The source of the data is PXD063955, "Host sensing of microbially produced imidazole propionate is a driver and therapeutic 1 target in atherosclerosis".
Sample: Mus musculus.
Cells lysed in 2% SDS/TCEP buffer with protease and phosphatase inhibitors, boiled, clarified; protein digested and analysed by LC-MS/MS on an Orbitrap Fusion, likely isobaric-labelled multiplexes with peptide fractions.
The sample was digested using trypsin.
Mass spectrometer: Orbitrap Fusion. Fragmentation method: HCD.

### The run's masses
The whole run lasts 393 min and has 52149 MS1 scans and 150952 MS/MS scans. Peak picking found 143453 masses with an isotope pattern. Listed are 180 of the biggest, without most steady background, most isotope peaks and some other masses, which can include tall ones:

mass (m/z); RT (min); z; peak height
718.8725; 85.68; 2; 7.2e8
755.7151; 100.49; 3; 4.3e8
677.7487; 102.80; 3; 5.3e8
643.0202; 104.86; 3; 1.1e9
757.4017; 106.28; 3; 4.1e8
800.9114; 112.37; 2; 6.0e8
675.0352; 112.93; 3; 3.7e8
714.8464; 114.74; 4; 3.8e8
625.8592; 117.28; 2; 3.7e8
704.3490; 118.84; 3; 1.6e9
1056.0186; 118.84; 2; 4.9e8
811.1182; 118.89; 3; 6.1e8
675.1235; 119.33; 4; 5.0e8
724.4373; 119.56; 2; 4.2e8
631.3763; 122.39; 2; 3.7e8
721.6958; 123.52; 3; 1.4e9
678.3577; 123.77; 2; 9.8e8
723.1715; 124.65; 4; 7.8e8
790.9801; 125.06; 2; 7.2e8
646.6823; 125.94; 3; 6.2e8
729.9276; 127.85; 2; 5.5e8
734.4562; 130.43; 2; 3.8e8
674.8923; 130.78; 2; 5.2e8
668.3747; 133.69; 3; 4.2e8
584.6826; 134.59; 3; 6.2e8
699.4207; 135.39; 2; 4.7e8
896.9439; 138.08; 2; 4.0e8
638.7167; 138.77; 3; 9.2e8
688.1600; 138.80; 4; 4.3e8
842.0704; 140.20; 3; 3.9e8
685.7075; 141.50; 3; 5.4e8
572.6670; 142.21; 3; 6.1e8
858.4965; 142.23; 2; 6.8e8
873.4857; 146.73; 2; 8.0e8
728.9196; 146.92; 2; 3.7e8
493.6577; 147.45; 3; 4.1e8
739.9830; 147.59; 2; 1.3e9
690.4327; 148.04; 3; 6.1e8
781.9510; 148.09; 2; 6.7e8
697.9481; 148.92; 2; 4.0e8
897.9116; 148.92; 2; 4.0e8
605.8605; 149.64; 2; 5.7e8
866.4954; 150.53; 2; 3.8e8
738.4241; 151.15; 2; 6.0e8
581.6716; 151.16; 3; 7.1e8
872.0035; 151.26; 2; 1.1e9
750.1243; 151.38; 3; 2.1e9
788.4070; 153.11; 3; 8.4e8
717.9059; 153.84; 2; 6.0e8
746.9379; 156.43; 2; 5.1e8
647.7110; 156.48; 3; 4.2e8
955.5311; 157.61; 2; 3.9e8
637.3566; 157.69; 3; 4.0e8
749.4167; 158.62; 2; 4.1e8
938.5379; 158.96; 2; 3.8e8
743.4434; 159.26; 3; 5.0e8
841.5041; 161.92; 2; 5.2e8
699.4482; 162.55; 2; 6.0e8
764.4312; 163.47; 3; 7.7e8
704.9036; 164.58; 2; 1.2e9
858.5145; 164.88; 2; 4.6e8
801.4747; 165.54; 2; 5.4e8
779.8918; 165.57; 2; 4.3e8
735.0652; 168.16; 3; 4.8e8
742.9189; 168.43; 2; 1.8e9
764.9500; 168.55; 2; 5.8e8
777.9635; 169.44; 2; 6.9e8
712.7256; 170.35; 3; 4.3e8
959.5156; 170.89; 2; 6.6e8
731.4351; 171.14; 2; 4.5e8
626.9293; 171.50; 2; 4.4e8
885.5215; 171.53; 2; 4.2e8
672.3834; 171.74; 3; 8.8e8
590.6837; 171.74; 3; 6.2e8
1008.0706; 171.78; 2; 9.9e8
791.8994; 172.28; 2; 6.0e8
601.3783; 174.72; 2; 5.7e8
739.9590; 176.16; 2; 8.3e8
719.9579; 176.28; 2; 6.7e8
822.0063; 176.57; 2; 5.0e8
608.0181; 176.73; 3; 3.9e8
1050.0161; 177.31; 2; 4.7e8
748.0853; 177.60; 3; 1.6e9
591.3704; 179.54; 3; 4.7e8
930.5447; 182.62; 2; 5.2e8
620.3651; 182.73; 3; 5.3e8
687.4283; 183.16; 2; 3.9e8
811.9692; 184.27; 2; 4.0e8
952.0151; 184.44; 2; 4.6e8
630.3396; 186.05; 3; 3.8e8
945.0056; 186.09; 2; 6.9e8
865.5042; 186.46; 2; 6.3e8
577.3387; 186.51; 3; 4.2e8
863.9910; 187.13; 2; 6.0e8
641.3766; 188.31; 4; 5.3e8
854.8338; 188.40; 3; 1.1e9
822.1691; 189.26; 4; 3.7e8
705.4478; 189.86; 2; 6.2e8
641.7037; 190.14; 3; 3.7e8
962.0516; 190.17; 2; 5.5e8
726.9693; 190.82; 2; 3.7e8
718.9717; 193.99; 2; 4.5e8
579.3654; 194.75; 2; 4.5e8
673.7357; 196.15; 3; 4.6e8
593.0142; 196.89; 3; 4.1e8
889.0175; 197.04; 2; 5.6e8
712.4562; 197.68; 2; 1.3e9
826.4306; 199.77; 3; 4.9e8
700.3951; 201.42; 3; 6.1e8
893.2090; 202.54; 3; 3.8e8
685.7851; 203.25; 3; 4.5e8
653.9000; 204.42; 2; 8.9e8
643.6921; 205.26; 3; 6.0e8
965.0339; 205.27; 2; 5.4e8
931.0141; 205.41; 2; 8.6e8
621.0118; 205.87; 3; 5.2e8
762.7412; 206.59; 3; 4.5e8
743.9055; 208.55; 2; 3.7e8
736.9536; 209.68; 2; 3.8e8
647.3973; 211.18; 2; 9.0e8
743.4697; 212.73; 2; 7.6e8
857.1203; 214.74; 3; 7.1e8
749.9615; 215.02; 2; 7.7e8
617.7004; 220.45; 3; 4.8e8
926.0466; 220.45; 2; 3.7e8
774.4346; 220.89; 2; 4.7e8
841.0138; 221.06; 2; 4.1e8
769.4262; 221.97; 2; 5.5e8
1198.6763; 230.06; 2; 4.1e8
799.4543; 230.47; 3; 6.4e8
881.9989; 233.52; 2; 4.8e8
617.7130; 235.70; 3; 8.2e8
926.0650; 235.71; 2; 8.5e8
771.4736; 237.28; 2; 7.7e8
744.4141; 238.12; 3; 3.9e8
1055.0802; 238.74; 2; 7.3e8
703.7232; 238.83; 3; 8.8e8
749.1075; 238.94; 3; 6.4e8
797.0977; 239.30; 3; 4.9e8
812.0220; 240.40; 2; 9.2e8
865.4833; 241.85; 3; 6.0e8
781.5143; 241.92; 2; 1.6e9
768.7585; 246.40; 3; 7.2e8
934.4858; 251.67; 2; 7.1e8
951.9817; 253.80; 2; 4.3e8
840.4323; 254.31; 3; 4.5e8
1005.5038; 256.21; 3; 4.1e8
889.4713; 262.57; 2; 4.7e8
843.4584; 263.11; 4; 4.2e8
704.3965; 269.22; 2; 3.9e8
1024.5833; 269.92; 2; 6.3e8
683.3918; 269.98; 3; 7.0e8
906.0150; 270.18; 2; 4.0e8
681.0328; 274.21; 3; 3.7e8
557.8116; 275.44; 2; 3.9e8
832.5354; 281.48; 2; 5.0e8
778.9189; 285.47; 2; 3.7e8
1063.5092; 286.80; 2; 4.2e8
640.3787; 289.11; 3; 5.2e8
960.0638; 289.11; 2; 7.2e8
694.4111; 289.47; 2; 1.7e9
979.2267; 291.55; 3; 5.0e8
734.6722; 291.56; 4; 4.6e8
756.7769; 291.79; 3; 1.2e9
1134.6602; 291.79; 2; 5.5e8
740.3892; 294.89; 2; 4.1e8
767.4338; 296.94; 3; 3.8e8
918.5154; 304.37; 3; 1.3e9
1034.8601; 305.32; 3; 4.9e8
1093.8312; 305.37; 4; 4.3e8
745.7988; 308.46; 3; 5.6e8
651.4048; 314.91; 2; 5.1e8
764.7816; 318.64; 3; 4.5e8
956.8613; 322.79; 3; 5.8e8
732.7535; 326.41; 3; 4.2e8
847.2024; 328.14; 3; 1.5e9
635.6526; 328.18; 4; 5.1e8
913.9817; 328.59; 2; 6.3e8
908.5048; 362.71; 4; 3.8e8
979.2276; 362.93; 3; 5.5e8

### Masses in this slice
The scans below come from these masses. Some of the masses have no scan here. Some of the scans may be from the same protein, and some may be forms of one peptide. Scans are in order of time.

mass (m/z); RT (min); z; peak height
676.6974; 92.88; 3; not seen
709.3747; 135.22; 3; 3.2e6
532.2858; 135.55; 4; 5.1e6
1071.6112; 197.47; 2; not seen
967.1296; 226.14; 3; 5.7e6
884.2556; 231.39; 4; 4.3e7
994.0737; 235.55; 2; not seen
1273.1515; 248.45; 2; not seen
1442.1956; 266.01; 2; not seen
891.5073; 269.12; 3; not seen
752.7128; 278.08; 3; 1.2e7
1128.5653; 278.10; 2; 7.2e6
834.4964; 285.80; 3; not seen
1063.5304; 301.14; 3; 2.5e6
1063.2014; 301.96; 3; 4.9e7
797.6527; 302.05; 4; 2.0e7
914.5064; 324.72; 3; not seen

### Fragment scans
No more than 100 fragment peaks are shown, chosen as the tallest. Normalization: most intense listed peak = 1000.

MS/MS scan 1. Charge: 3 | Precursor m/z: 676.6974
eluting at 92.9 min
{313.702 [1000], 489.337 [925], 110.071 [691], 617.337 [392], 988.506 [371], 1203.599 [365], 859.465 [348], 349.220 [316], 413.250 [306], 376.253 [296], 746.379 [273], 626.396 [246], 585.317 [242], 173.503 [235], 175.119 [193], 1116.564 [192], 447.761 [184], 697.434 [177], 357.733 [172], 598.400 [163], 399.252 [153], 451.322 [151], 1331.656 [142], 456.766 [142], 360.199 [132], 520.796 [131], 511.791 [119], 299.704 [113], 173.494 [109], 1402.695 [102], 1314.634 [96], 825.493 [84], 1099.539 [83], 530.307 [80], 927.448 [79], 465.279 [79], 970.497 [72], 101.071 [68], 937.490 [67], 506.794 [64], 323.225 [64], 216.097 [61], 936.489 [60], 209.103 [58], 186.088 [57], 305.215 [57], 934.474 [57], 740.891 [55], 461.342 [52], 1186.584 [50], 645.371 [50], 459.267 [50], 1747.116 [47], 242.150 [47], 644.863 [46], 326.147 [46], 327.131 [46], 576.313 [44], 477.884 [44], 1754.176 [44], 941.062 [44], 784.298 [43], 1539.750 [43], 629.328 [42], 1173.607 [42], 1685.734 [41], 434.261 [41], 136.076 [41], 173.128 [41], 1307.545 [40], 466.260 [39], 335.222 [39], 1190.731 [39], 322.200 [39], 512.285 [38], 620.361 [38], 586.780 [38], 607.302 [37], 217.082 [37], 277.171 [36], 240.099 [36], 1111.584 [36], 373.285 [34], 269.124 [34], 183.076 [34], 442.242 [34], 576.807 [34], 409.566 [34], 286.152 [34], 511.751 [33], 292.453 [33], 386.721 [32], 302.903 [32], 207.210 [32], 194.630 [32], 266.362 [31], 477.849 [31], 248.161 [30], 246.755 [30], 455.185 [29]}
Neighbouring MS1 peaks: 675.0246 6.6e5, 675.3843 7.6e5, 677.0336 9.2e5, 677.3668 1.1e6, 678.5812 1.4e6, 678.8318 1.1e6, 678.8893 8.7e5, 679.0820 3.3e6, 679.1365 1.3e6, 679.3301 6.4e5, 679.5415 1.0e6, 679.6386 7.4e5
Interpretation: [+304.2071]-ALHAQSQELESAVGQR
Certainty: 0.99
Assignments: 313.70 -> b3^2 | 489.34 -> b2 | 110.07 -> Imm-H | 617.34 -> y6 | 988.51 -> y9 | 1203.60 -> y11 | 859.47 -> y8 | 349.22 -> b4^2 | 413.25 -> b5^2 | 376.25 -> b1 | 746.38 -> y7 | 626.40 -> b3 | 585.32 -> b8^2 | 175.12 -> y1 | 1116.56 -> y10 | 447.76 -> b6-H2O^2 | 697.43 -> b4 | 598.40 -> a3 | 1331.66 -> y12 | 456.77 -> b6^2 | 360.20 -> y3 | 520.80 -> b7^2 | 511.79 -> b7-H2O^2 | 1402.70 -> y13 | 1314.63 -> y12-NH3 | 825.49 -> b5 | 1099.54 -> y10-NH3 | 530.31 -> y5 | 970.50 -> y9-H2O | 101.07 -> Imm-Q | 216.10 -> int(QS) | 209.10 -> int(HA) | 186.09 -> int(GQ) | 305.22 -> intact tag | 740.89 -> b11-H2O^2 | 461.34 -> a2 | 459.27 -> y4 | 576.31 -> b8-H2O^2 | 1539.75 -> y14 | 512.29 -> b7-NH3^2 | 217.08 -> int(ES) | 442.24 -> y4-NH3 | 576.81 -> b8-NH3^2 | 286.15 -> y2-NH3

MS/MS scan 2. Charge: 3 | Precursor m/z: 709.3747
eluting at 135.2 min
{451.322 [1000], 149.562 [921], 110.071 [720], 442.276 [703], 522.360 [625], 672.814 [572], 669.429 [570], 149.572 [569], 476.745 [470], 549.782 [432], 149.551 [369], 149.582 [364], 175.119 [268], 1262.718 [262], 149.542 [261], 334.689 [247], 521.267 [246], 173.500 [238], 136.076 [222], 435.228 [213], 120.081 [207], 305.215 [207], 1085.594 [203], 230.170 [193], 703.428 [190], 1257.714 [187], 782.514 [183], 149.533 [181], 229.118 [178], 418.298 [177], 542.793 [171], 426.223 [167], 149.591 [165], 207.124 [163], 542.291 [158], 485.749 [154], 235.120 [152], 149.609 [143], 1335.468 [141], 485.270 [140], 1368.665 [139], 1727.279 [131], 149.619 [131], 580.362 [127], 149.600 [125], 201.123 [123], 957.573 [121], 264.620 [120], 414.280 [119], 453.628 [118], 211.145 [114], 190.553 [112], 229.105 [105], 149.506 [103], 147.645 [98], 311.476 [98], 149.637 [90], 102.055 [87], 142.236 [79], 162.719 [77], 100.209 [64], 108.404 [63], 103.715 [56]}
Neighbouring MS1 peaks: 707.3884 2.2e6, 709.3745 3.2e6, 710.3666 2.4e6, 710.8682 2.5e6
Interpretation: [+304.2071]-HPESNTAGMDIFAK[+304.2071]
Certainty: 0.90
Assignments: 451.32 -> y1 | 110.07 -> Imm-H | 442.28 -> b1 | 522.36 -> y2 | 672.81 -> b10^2 | 669.43 -> y3 | 476.75 -> b6-H2O^2 | 549.78 -> b8^2 | 334.69 -> b3^2 | 521.27 -> b7^2 | 435.23 -> b5^2 | 120.08 -> Imm-F | 305.22 -> intact tag | 1085.59 -> y7 | 782.51 -> y4 | 229.12 -> int(DI) | 426.22 -> b5-H2O^2 | 485.75 -> b6^2 | 201.12 -> int(DI-CO) | 414.28 -> a1 | 102.06 -> Imm-E

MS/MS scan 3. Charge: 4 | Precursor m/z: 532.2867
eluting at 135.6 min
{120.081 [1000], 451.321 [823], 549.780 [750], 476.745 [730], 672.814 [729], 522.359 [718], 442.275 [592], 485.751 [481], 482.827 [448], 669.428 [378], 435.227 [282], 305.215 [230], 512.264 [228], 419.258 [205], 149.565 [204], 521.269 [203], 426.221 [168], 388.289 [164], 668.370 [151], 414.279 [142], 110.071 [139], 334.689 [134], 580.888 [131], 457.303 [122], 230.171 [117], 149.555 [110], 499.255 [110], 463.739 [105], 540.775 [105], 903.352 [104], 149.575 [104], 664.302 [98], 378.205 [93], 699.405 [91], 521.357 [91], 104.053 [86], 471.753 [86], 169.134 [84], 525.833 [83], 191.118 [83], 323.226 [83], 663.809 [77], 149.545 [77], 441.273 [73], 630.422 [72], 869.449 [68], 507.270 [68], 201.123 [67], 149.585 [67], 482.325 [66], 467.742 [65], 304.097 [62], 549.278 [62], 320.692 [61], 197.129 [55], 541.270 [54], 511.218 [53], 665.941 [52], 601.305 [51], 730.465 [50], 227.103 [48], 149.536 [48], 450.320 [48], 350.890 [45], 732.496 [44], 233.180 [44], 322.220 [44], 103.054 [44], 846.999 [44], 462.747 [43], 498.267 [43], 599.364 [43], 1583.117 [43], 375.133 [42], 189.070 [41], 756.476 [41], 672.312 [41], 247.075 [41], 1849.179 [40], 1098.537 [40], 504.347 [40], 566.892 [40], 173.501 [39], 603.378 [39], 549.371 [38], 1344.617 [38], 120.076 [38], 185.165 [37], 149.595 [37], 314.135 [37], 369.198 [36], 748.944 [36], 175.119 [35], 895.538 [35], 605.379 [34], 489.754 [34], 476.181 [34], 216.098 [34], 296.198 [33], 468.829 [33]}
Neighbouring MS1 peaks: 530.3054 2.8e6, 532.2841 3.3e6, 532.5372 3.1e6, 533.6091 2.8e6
The same neutral mass as scan 2, in a different charge state and at about the same time. Recurring here: scan 2's b5^2, b6^2, b7^2, b8^2, b10^2, y1, y2 and y3.
Interpretation: [+304.2071]-HPESNTAGMDIFAK[+304.2071]
Certainty: 0.99
Assignments: 120.08 -> Imm-F | 451.32 -> y1 | 549.78 -> b8^2 | 476.75 -> b6-H2O^2 | 672.81 -> b10^2 | 522.36 -> y2 | 442.28 -> b1 | 485.75 -> b6^2 | 669.43 -> y3 | 435.23 -> b5^2 | 305.22 -> intact tag | 512.26 -> b7-H2O^2 | 521.27 -> b7^2 | 426.22 -> b5-H2O^2 | 668.37 -> b3 | 414.28 -> a1 | 110.07 -> Imm-H | 334.69 -> b3^2 | 540.78 -> b8-H2O^2 | 664.30 -> b10-NH3^2 | 378.21 -> b4^2 | 104.05 -> Imm-M | 663.81 -> b10-H2O^2 | 869.45 -> b5 | 304.10 -> int(GMD) | 541.27 -> b8-NH3^2 | 227.10 -> int(PE) | 375.13 -> int(AGMD) | 189.07 -> int(GM) | 247.08 -> int(MD) | 504.35 -> y2-H2O | 1344.62 -> b10 | 314.14 -> int(PES) | 369.20 -> b4-H2O^2 | 216.10 -> int(NT)

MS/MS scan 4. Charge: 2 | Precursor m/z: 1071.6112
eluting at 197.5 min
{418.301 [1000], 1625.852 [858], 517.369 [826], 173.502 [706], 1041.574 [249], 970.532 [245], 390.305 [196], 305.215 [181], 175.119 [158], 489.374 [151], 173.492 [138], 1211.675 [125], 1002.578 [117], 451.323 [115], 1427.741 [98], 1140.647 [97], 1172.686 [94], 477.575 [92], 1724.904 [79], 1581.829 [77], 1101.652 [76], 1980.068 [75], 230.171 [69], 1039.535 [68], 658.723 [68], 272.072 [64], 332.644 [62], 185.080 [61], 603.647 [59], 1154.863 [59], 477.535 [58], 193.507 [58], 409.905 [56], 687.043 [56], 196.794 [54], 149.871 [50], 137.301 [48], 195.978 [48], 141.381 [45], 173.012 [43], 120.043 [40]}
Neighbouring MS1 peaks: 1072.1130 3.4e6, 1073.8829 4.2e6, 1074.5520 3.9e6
Interpretation: [+304.2071]-LVPTSEAVAPQSQELLR
Certainty: 0.99
Assignments: 418.30 -> b1 | 1625.85 -> y15 | 517.37 -> b2 | 1041.57 -> y9 | 970.53 -> y8 | 390.31 -> a1 | 305.22 -> intact tag | 175.12 -> y1 | 489.37 -> a2 | 1211.68 -> y11 | 1002.58 -> b7 | 1427.74 -> y13 | 1140.65 -> y10 | 1172.69 -> b9 | 1724.90 -> y16 | 1101.65 -> b8

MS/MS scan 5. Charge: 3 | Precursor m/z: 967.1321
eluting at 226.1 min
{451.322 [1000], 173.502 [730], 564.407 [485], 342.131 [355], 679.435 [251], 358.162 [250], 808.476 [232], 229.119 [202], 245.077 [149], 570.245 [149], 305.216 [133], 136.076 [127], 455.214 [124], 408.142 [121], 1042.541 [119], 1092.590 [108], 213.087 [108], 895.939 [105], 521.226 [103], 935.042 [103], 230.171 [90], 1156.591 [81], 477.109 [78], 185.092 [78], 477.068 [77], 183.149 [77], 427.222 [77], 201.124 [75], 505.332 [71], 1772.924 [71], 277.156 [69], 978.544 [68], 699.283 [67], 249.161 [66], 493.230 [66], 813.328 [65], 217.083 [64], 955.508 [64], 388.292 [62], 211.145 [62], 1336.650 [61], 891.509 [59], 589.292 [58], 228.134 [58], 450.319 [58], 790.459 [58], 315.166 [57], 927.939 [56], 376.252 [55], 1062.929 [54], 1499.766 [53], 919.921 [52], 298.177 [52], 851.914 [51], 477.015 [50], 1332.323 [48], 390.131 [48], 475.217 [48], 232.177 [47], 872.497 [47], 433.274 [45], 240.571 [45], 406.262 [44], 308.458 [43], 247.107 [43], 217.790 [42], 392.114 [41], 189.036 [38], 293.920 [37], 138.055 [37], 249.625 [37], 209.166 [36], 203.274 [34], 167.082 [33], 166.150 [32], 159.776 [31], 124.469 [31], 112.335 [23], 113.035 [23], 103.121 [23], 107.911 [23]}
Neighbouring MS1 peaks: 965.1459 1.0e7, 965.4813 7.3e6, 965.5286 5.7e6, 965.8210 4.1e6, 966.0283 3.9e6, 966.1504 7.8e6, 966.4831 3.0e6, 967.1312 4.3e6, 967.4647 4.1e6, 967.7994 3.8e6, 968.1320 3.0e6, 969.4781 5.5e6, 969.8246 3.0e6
Interpretation: LDEYLNSPLPDEIDENSM[+15.9949]EDIK[+304.2071]
Certainty: 0.99
Assignments: 451.32 -> y1 | 564.41 -> y2 | 342.13 -> int(PDE) | 679.44 -> y3 | 358.16 -> b3 | 808.48 -> y4 | 229.12 -> b2 | 570.25 -> int(PDEID) | 305.22 -> intact tag | 136.08 -> Imm-Y | 455.21 -> int(LPDE) | 408.14 -> int(DEY) | 1042.54 -> y6 | 1092.59 -> y7-CH4SO | 895.94 -> y13-CH4SO^2 | 521.23 -> b4 | 1156.59 -> y7 | 201.12 -> a2 | 978.54 -> y6-CH4SO | 699.28 -> int(PDEIDE) | 493.23 -> a4 | 955.51 -> y5 | 891.51 -> y5-CH4SO | 790.46 -> y4-H2O | 315.17 -> int(LNS) | 927.94 -> y13^2 | 298.18 -> int(SPL) | 390.13 -> int(DEY-H2O) | 392.11 -> int(M[+15.9949]ED)

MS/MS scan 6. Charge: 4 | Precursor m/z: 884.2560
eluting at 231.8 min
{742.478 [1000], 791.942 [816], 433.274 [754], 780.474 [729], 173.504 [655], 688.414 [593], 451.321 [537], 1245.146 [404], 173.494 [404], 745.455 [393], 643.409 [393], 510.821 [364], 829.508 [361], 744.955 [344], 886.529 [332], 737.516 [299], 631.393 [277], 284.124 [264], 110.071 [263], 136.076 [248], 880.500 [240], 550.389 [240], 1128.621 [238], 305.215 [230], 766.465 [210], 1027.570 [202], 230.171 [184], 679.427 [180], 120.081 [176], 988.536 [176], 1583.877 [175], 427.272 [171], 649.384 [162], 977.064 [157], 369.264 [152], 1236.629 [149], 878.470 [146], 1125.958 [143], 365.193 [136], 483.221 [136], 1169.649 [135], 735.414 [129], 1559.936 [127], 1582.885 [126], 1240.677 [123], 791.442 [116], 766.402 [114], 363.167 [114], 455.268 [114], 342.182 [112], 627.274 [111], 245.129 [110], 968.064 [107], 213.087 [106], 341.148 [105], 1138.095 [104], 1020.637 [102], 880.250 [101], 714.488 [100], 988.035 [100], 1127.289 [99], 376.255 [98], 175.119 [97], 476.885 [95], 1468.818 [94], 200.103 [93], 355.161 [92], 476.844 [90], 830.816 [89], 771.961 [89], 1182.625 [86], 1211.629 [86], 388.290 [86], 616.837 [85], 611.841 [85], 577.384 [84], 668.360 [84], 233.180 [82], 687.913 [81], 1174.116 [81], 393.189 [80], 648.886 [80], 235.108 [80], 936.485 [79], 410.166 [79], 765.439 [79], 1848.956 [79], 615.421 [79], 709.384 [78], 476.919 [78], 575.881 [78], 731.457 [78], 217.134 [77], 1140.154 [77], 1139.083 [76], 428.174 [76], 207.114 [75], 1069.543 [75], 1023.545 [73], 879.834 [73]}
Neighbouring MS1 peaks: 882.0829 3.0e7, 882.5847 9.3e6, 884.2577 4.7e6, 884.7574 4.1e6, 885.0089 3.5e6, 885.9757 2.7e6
Interpretation: [+304.2071]-K[+304.2071]PADLQNLAPGTHPPFITFNSEVK[+304.2071]
Certainty: 0.99
Assignments: 791.94 -> y11^2 | 780.47 -> b9^2 | 688.41 -> b7^2 | 451.32 -> y1 | 745.46 -> b8^2+i | 510.82 -> b4^2 | 744.96 -> b8^2 | 737.52 -> b1 | 631.39 -> b6^2 | 284.12 -> int(PAD) | 110.07 -> Imm-H | 880.50 -> y5 | 550.39 -> y2 | 1128.62 -> y7 | 305.22 -> intact tag | 766.47 -> y4 | 1027.57 -> y6 | 679.43 -> y3 | 120.08 -> Imm-F | 988.54 -> y15^2+i | 1583.88 -> y11+i | 369.26 -> b1^2 | 1559.94 -> b9 | 1582.89 -> y11 | 363.17 -> int(TFN) | 455.27 -> int(PPFI) | 342.18 -> int(PPF) | 968.06 -> b13-NH3^2 | 1020.64 -> b4 | 988.04 -> y15^2 | 1468.82 -> y10-NH3 | 771.96 -> b9-NH3^2 | 393.19 -> int(PGTH) | 1023.55 -> y16^2

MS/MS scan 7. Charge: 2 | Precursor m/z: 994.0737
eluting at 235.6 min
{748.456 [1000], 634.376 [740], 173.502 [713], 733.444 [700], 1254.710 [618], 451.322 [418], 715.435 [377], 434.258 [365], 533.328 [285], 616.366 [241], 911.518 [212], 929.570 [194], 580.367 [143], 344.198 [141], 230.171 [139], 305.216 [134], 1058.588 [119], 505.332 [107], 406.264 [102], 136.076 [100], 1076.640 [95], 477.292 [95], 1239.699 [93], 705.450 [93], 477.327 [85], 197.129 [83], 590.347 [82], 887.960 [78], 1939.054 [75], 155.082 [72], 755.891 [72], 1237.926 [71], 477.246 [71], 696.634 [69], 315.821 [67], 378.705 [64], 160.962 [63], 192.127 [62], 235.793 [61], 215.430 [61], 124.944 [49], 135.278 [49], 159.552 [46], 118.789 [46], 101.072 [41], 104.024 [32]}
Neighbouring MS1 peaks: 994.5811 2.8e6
Interpretation: [+304.2071]-EVTVPVFYPAEK[+304.2071]
Certainty: 0.99
Assignments: 748.46 -> y4 | 634.38 -> b3 | 733.44 -> b4 | 1254.71 -> y8 | 451.32 -> y1 | 715.44 -> b4-H2O | 434.26 -> b1 | 533.33 -> b2 | 616.37 -> b3-H2O | 911.52 -> y5 | 929.57 -> b6 | 580.37 -> y2 | 344.20 -> int(PVF) | 305.22 -> intact tag | 1058.59 -> y6 | 505.33 -> a2 | 406.26 -> a1 | 136.08 -> Imm-Y | 1076.64 -> b7 | 1239.70 -> b8 | 705.45 -> a4 | 197.13 -> int(VP)

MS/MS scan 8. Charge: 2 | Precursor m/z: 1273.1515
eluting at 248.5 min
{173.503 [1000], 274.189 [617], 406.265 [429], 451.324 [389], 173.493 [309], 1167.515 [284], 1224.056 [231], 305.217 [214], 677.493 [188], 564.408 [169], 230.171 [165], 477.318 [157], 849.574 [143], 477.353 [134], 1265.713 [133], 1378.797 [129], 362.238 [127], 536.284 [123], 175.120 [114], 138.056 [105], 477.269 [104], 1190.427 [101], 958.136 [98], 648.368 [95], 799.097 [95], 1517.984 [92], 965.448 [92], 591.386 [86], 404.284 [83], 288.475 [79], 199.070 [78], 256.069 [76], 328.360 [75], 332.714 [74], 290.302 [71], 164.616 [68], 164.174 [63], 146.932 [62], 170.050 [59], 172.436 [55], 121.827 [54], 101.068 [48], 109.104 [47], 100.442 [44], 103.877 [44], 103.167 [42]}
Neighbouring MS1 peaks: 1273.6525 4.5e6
Interpretation: [+304.2071]-GTGQSDDSDIWDDTALIK[+304.2071]
Certainty: 0.99
Assignments: 451.32 -> y1 | 1167.52 -> b9 | 305.22 -> intact tag | 677.49 -> y3 | 564.41 -> y2 | 849.57 -> y5 | 1265.71 -> y8 | 1378.80 -> y9 | 362.24 -> b1 | 648.37 -> b4 | 965.45 -> b7

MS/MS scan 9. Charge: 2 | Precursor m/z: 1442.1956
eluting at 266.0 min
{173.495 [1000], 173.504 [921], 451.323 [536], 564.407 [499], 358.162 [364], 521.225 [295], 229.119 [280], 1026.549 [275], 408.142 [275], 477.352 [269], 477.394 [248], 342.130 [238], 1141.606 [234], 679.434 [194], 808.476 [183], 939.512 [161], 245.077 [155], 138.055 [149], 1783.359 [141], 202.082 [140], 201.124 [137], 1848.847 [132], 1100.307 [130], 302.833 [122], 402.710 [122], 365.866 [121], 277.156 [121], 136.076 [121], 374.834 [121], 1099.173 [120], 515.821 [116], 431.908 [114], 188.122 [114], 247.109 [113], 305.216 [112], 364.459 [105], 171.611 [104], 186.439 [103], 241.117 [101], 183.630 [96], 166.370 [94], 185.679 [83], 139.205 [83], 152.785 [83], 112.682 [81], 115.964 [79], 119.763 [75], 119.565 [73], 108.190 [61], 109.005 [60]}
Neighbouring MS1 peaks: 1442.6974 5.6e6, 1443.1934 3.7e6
Relative to scan 5, this peptide measures about 16.00 Da lighter. Recurring here: scan 5's b2, b3, b4, y1, y2, y3 and y4. Moved by the same mass: scan 5's y5 to 939.51, y6 to 1026.55.
Interpretation: LDEYLNSPLPDEIDENSMEDIK[+304.2071]
Certainty: 0.90
Assignments: 451.32 -> y1 | 564.41 -> y2 | 358.16 -> b3 | 521.23 -> b4 | 229.12 -> b2 | 1026.55 -> y6 | 408.14 -> int(DEY) | 342.13 -> int(PDE) | 679.43 -> y3 | 808.48 -> y4 | 939.51 -> y5 | 201.12 -> a2 | 136.08 -> Imm-Y | 305.22 -> intact tag

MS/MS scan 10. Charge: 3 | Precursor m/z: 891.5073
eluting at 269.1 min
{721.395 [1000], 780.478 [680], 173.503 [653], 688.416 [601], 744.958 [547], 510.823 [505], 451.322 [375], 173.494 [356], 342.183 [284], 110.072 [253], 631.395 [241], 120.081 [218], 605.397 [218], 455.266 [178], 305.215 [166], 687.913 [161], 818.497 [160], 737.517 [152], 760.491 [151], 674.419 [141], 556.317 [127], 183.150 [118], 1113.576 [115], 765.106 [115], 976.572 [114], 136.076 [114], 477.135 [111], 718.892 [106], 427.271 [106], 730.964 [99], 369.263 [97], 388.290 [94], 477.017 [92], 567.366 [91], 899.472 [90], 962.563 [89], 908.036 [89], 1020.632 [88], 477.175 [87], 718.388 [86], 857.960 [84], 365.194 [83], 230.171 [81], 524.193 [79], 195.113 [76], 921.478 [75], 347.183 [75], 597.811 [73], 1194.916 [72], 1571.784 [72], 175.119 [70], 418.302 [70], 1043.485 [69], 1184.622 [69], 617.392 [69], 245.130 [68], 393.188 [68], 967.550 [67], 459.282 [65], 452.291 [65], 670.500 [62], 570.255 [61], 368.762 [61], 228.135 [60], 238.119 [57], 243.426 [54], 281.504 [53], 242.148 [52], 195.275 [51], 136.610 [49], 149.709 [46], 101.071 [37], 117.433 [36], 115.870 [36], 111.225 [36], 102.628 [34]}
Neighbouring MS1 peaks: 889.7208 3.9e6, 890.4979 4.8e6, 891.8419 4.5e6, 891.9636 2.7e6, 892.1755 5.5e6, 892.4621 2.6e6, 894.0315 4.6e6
Against scan 6, this peptide measures about 861.49 Da lighter. Recurring here: that scan's b1, b1^2, b4, b4^2, b6^2, b7^2, b8^2 and b9^2. Moved by the same mass: that scan's y11 to 721.40 (y6 here).
Interpretation: [+304.2071]-K[+304.2071]PADLQNLAPGTHPPFITF
Certainty: 0.99
Assignments: 721.40 -> y6 | 780.48 -> b9^2 | 688.42 -> b7^2 | 744.96 -> b8^2 | 510.82 -> b4^2 | 342.18 -> int(PPF) | 110.07 -> Imm-H | 631.40 -> b6^2 | 120.08 -> Imm-F | 455.27 -> int(PPFI) | 305.22 -> intact tag | 737.52 -> b1 | 556.32 -> int(PPFIT) | 1113.58 -> y10 | 976.57 -> b13^2 | 369.26 -> b1^2 | 567.37 -> b5^2 | 908.04 -> b12^2 | 1020.63 -> b4 | 195.11 -> int(PP) | 1184.62 -> y11 | 245.13 -> int(PF) | 393.19 -> int(PGTH) | 228.14 -> int(NL) | 101.07 -> Imm-Q

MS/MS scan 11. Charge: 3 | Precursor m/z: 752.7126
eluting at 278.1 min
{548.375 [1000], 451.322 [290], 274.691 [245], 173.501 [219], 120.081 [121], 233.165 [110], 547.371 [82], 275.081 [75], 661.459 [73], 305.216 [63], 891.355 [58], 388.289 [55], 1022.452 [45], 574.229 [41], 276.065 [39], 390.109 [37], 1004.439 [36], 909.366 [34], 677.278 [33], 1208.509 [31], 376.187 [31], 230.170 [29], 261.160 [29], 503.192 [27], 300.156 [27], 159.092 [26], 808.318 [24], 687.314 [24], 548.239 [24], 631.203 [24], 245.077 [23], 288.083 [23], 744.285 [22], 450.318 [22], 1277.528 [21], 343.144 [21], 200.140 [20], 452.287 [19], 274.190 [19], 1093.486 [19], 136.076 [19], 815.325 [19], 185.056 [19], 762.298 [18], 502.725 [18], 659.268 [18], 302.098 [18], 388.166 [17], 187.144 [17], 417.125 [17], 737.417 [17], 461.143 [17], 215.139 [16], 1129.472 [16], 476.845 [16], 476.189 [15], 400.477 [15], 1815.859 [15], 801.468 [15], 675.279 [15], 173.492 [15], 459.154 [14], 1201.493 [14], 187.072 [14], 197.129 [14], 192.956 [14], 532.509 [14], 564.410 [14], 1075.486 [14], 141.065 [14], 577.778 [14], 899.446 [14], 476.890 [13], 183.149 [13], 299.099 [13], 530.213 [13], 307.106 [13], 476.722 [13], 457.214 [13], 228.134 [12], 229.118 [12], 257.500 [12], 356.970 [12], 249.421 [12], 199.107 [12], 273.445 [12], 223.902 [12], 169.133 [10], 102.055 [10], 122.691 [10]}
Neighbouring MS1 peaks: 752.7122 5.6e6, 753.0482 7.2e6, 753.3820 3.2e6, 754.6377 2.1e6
Interpretation: FLDGDEMTLADC[+57.0215]NLLPK[+304.2071]
Certainty: 0.99
Assignments: 548.38 -> y2 | 451.32 -> y1 | 274.69 -> y2^2 | 120.08 -> Imm-F | 233.17 -> a2 | 275.08 -> int(C[+57.0215]N) | 661.46 -> y3 | 305.22 -> intact tag | 891.36 -> b8-H2O | 1022.45 -> b9 | 276.07 -> int(DC[+57.0215]) | 390.11 -> int(DC[+57.0215]N) | 1004.44 -> b9-H2O | 909.37 -> b8 | 677.28 -> b6 | 1208.51 -> b11 | 376.19 -> b3 | 261.16 -> b2 | 503.19 -> int(DC[+57.0215]NL) | 300.16 -> int(LAD) | 808.32 -> b7 | 548.24 -> b5 | 245.08 -> int(DE) | 288.08 -> int(DGD) | 200.14 -> int(NL-CO) | 1093.49 -> b10 | 659.27 -> b6-H2O | 302.10 -> int(GDE) | 388.17 -> int(C[+57.0215]NL) | 187.14 -> int(TL-CO) | 417.13 -> int(DGDE) | 461.14 -> int(ADC[+57.0215]N) | 215.14 -> int(TL) | 187.07 -> int(AD) | 197.13 -> int(TL-H2O) | 1075.49 -> b10-H2O | 228.13 -> int(NL) | 229.12 -> int(LD) | 102.06 -> Imm-E

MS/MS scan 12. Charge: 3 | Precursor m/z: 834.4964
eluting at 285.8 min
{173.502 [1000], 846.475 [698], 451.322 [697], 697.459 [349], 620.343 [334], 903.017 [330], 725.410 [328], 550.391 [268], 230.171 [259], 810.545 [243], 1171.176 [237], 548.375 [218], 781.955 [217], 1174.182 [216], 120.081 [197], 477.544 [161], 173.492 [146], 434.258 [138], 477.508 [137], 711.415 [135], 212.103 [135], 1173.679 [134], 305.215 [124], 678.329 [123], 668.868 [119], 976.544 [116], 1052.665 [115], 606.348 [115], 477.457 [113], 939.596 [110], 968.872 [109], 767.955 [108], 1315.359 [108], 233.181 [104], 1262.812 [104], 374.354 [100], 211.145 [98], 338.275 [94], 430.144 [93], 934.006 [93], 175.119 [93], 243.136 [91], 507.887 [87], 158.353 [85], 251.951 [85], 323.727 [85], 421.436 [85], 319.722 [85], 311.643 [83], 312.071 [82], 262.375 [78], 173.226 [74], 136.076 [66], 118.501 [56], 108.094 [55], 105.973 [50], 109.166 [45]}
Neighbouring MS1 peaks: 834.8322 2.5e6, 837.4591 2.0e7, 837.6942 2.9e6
Interpretation: [+304.2071]-EEDK[+304.2071]EPLIELFVK[+304.2071]
Certainty: 0.99
Assignments: 846.48 -> b9^2 | 451.32 -> y1 | 697.46 -> y3 | 620.34 -> b5^2 | 903.02 -> b10^2 | 725.41 -> b7^2 | 550.39 -> y2 | 810.55 -> y4 | 781.96 -> b8^2 | 120.08 -> Imm-F | 434.26 -> b1 | 305.22 -> intact tag | 678.33 -> b3 | 668.87 -> b6^2 | 976.54 -> b11^2 | 1052.67 -> y6 | 939.60 -> y5 | 1262.81 -> y8 | 211.15 -> int(PL) | 243.14 -> int(IE)

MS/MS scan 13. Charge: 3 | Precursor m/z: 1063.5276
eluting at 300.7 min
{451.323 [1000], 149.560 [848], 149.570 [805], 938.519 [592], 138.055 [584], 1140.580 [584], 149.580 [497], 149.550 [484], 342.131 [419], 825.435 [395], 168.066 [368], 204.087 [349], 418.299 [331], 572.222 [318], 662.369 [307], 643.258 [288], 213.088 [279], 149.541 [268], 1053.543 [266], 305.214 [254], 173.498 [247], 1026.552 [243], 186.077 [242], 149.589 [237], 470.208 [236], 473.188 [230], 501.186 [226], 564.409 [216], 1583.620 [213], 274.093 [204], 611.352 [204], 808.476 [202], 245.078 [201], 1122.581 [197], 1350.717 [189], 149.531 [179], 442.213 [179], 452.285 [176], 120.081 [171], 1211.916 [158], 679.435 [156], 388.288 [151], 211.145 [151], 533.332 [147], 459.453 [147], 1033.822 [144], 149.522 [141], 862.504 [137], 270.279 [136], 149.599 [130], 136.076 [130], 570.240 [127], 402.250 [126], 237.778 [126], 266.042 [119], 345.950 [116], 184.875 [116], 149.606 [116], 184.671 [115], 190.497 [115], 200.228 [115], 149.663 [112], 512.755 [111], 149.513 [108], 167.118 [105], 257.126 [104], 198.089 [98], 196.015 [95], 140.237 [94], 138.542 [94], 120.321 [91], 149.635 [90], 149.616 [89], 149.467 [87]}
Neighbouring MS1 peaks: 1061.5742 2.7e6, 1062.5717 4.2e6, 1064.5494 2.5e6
Against scan 9, this peptide measures about 305.18 Da heavier. The peaks in common include that scan's y1, y2, y3, y4 and y6.
Interpretation: [+304.2071]-LDEYLN[+0.9840]SPLPDEIDENSMEDIK[+304.2071]
Certainty: 0.95
Assignments: 451.32 -> y1 | 938.52 -> b5 | 1140.58 -> b7 | 342.13 -> int(PDE) | 825.44 -> b4 | 418.30 -> b1 | 662.37 -> b3 | 1053.54 -> b6 | 305.21 -> intact tag | 1026.55 -> y6 | 473.19 -> int(DEID) | 564.41 -> y2 | 808.48 -> y4 | 1350.72 -> b9 | 679.44 -> y3 | 533.33 -> b2 | 136.08 -> Imm-Y | 570.24 -> int(PDEID)

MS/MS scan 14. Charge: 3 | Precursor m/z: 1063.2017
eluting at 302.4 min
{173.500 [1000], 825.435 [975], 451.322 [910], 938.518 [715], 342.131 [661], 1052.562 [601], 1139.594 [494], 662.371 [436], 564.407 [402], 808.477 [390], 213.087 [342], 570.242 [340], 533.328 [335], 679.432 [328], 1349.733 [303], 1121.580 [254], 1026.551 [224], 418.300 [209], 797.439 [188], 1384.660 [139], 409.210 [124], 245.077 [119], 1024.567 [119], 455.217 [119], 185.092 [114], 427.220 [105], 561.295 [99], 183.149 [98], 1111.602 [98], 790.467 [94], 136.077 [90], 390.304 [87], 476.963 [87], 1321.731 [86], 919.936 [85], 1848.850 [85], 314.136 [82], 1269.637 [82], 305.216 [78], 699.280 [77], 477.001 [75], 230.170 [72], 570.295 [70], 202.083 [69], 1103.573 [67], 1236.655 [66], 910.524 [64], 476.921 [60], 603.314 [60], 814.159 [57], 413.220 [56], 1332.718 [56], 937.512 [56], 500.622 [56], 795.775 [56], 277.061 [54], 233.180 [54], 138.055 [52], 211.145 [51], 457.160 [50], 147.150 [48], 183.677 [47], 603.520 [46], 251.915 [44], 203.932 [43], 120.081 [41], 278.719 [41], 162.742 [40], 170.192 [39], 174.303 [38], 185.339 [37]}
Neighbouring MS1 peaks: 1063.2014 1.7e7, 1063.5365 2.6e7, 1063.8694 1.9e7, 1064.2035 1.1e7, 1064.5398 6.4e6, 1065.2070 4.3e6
Against scan 9, the neutral mass is about 304.21 Da heavier. Recurring here: that scan's y1, y2, y3, y4 and y6. Moved by the same mass: scan 9's b2 to 533.33, b3 to 662.37, b4 to 825.44.
Interpretation: [+304.2071]-LDEYLNSPLPDEIDENSMEDIK[+304.2071]
Certainty: 0.99
Assignments: 825.44 -> b4 | 451.32 -> y1 | 938.52 -> b5 | 342.13 -> int(PDE) | 1052.56 -> b6 | 1139.59 -> b7 | 662.37 -> b3 | 564.41 -> y2 | 808.48 -> y4 | 213.09 -> int(PD) | 570.24 -> int(PDEID) | 533.33 -> b2 | 679.43 -> y3 | 1349.73 -> b9 | 1121.58 -> b7-H2O | 1026.55 -> y6 | 418.30 -> b1 | 797.44 -> a4 | 1384.66 -> y9 | 245.08 -> int(DE) | 1024.57 -> a6 | 455.22 -> int(LPDE) | 185.09 -> int(SP) | 183.15 -> int(PL-CO) | 1111.60 -> a7 | 790.47 -> y4-H2O | 136.08 -> Imm-Y | 390.30 -> a1 | 1321.73 -> a9 | 919.94 -> y13^2 | 1269.64 -> y8 | 305.22 -> intact tag | 202.08 -> int(NS) | 1236.66 -> b8 | 910.52 -> a5 | 211.15 -> int(PL)

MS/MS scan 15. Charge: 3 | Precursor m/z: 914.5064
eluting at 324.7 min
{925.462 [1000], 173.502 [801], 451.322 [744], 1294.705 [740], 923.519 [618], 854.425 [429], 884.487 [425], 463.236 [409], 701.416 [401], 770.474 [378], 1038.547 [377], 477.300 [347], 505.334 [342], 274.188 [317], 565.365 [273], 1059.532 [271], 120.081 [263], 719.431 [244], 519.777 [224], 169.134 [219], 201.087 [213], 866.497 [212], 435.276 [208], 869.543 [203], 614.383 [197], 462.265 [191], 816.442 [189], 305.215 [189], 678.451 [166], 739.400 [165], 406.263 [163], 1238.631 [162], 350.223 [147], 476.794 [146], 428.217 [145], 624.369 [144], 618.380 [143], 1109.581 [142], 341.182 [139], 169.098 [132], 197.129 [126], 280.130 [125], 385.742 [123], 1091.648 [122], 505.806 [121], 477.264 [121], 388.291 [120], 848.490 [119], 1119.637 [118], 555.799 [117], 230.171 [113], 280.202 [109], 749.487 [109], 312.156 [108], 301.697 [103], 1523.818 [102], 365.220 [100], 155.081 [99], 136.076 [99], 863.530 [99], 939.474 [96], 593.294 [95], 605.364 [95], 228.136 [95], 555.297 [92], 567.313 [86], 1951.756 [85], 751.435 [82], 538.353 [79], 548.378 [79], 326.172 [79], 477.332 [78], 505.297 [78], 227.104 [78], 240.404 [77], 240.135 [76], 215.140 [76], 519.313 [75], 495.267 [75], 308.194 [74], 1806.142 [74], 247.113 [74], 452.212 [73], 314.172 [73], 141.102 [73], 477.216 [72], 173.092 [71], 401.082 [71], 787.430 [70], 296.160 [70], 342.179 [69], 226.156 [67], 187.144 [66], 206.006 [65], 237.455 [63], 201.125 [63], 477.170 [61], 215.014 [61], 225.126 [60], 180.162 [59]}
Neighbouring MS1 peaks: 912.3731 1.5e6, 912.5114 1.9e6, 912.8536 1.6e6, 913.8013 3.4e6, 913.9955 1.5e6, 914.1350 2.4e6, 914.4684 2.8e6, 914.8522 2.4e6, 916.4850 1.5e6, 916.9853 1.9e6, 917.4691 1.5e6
Interpretation: [+304.2071]-VDVTFGPVVSAAPALEPEVLGDVR
Certainty: 0.90
Assignments: 1294.71 -> y12 | 923.52 -> b6 | 884.49 -> y8 | 701.42 -> b4-H2O | 274.19 -> y2 | 120.08 -> Imm-F | 719.43 -> b4 | 866.50 -> b5 | 305.22 -> intact tag | 618.38 -> b3 | 1109.58 -> y10-NH3 | 1091.65 -> a8 | 848.49 -> b5-H2O | 1119.64 -> b8 | 555.80 -> y10-NH3^2+i | 1523.82 -> y15 | 555.30 -> y10-NH3^2 | 326.17 -> int(PEV) | 240.14 -> int(AAP) | 519.31 -> b2 | 314.17 -> int(ALE) | 787.43 -> y7 | 296.16 -> int(ALE-H2O)
Probably co-isolated: [+304.2071]-TAFDDAIAELDTLNEDSYK[+304.2071], charge 3, m/z 913.80; its peaks: 451.32 -> y1 | 477.30 -> b2 | 614.38 -> y2 | 624.37 -> b3 | 739.40 -> b4 | 816.44 -> y4 | 854.43 -> b5 | 925.46 -> b6 | 1038.55 -> b7 | 1059.53 -> y6 | 1238.63 -> b9

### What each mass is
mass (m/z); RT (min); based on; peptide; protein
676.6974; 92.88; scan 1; [+304.2071]-ALHAQSQELESAVGQR; Haus5
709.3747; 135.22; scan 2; [+304.2071]-HPESNTAGMDIFAK[+304.2071]; Clic4
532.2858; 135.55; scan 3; [+304.2071]-HPESNTAGMDIFAK[+304.2071]; Clic4
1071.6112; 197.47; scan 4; [+304.2071]-LVPTSEAVAPQSQELLR; Haus5
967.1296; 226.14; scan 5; LDEYLNSPLPDEIDENSM[+15.9949]EDIK[+304.2071]; Clic4
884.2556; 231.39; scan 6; [+304.2071]-K[+304.2071]PADLQNLAPGTHPPFITFNSEVK[+304.2071]; Clic4
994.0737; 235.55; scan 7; [+304.2071]-EVTVPVFYPAEK[+304.2071]; Mcam
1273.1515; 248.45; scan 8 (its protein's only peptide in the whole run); [+304.2071]-GTGQSDDSDIWDDTALIK[+304.2071]; Smn1 (rests on one peptide)
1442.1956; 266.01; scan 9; LDEYLNSPLPDEIDENSMEDIK[+304.2071]; Clic4
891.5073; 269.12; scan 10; [+304.2071]-K[+304.2071]PADLQNLAPGTHPPFITF; Clic4
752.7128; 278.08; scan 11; FLDGDEMTLADC[+57.0215]NLLPK[+304.2071]; Clic4
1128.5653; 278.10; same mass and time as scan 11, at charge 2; FLDGDEMTLADC[+57.0215]NLLPK[+304.2071]; Clic4
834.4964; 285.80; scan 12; [+304.2071]-EEDK[+304.2071]EPLIELFVK[+304.2071]; Clic4
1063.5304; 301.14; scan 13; [+304.2071]-LDEYLN[+0.9840]SPLPDEIDENSMEDIK[+304.2071]; Clic4
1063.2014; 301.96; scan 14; [+304.2071]-LDEYLNSPLPDEIDENSMEDIK[+304.2071]; Clic4
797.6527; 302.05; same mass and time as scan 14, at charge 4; [+304.2071]-LDEYLNSPLPDEIDENSMEDIK[+304.2071]; Clic4
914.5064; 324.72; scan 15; [+304.2071]-VDVTFGPVVSAAPALEPEVLGDVR; Haus5

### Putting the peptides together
- Scans 1, 4 and 15: 3 peptides of HAUS augmin-like complex subunit 5 (Haus5, Q9D786). These scans cover residues 166-189, 357-372 and 429-445 of its 619 residues.
- Scans 2, 3, 5, 6, 9, 10, 11, 12, 13 and 14: 6 peptides of Chloride intracellular channel protein 4 (Clic4, Q9QYB1). These scans cover residues 12-24, 62-85, 111-124, 151-172 and 178-194 of its 253 residues.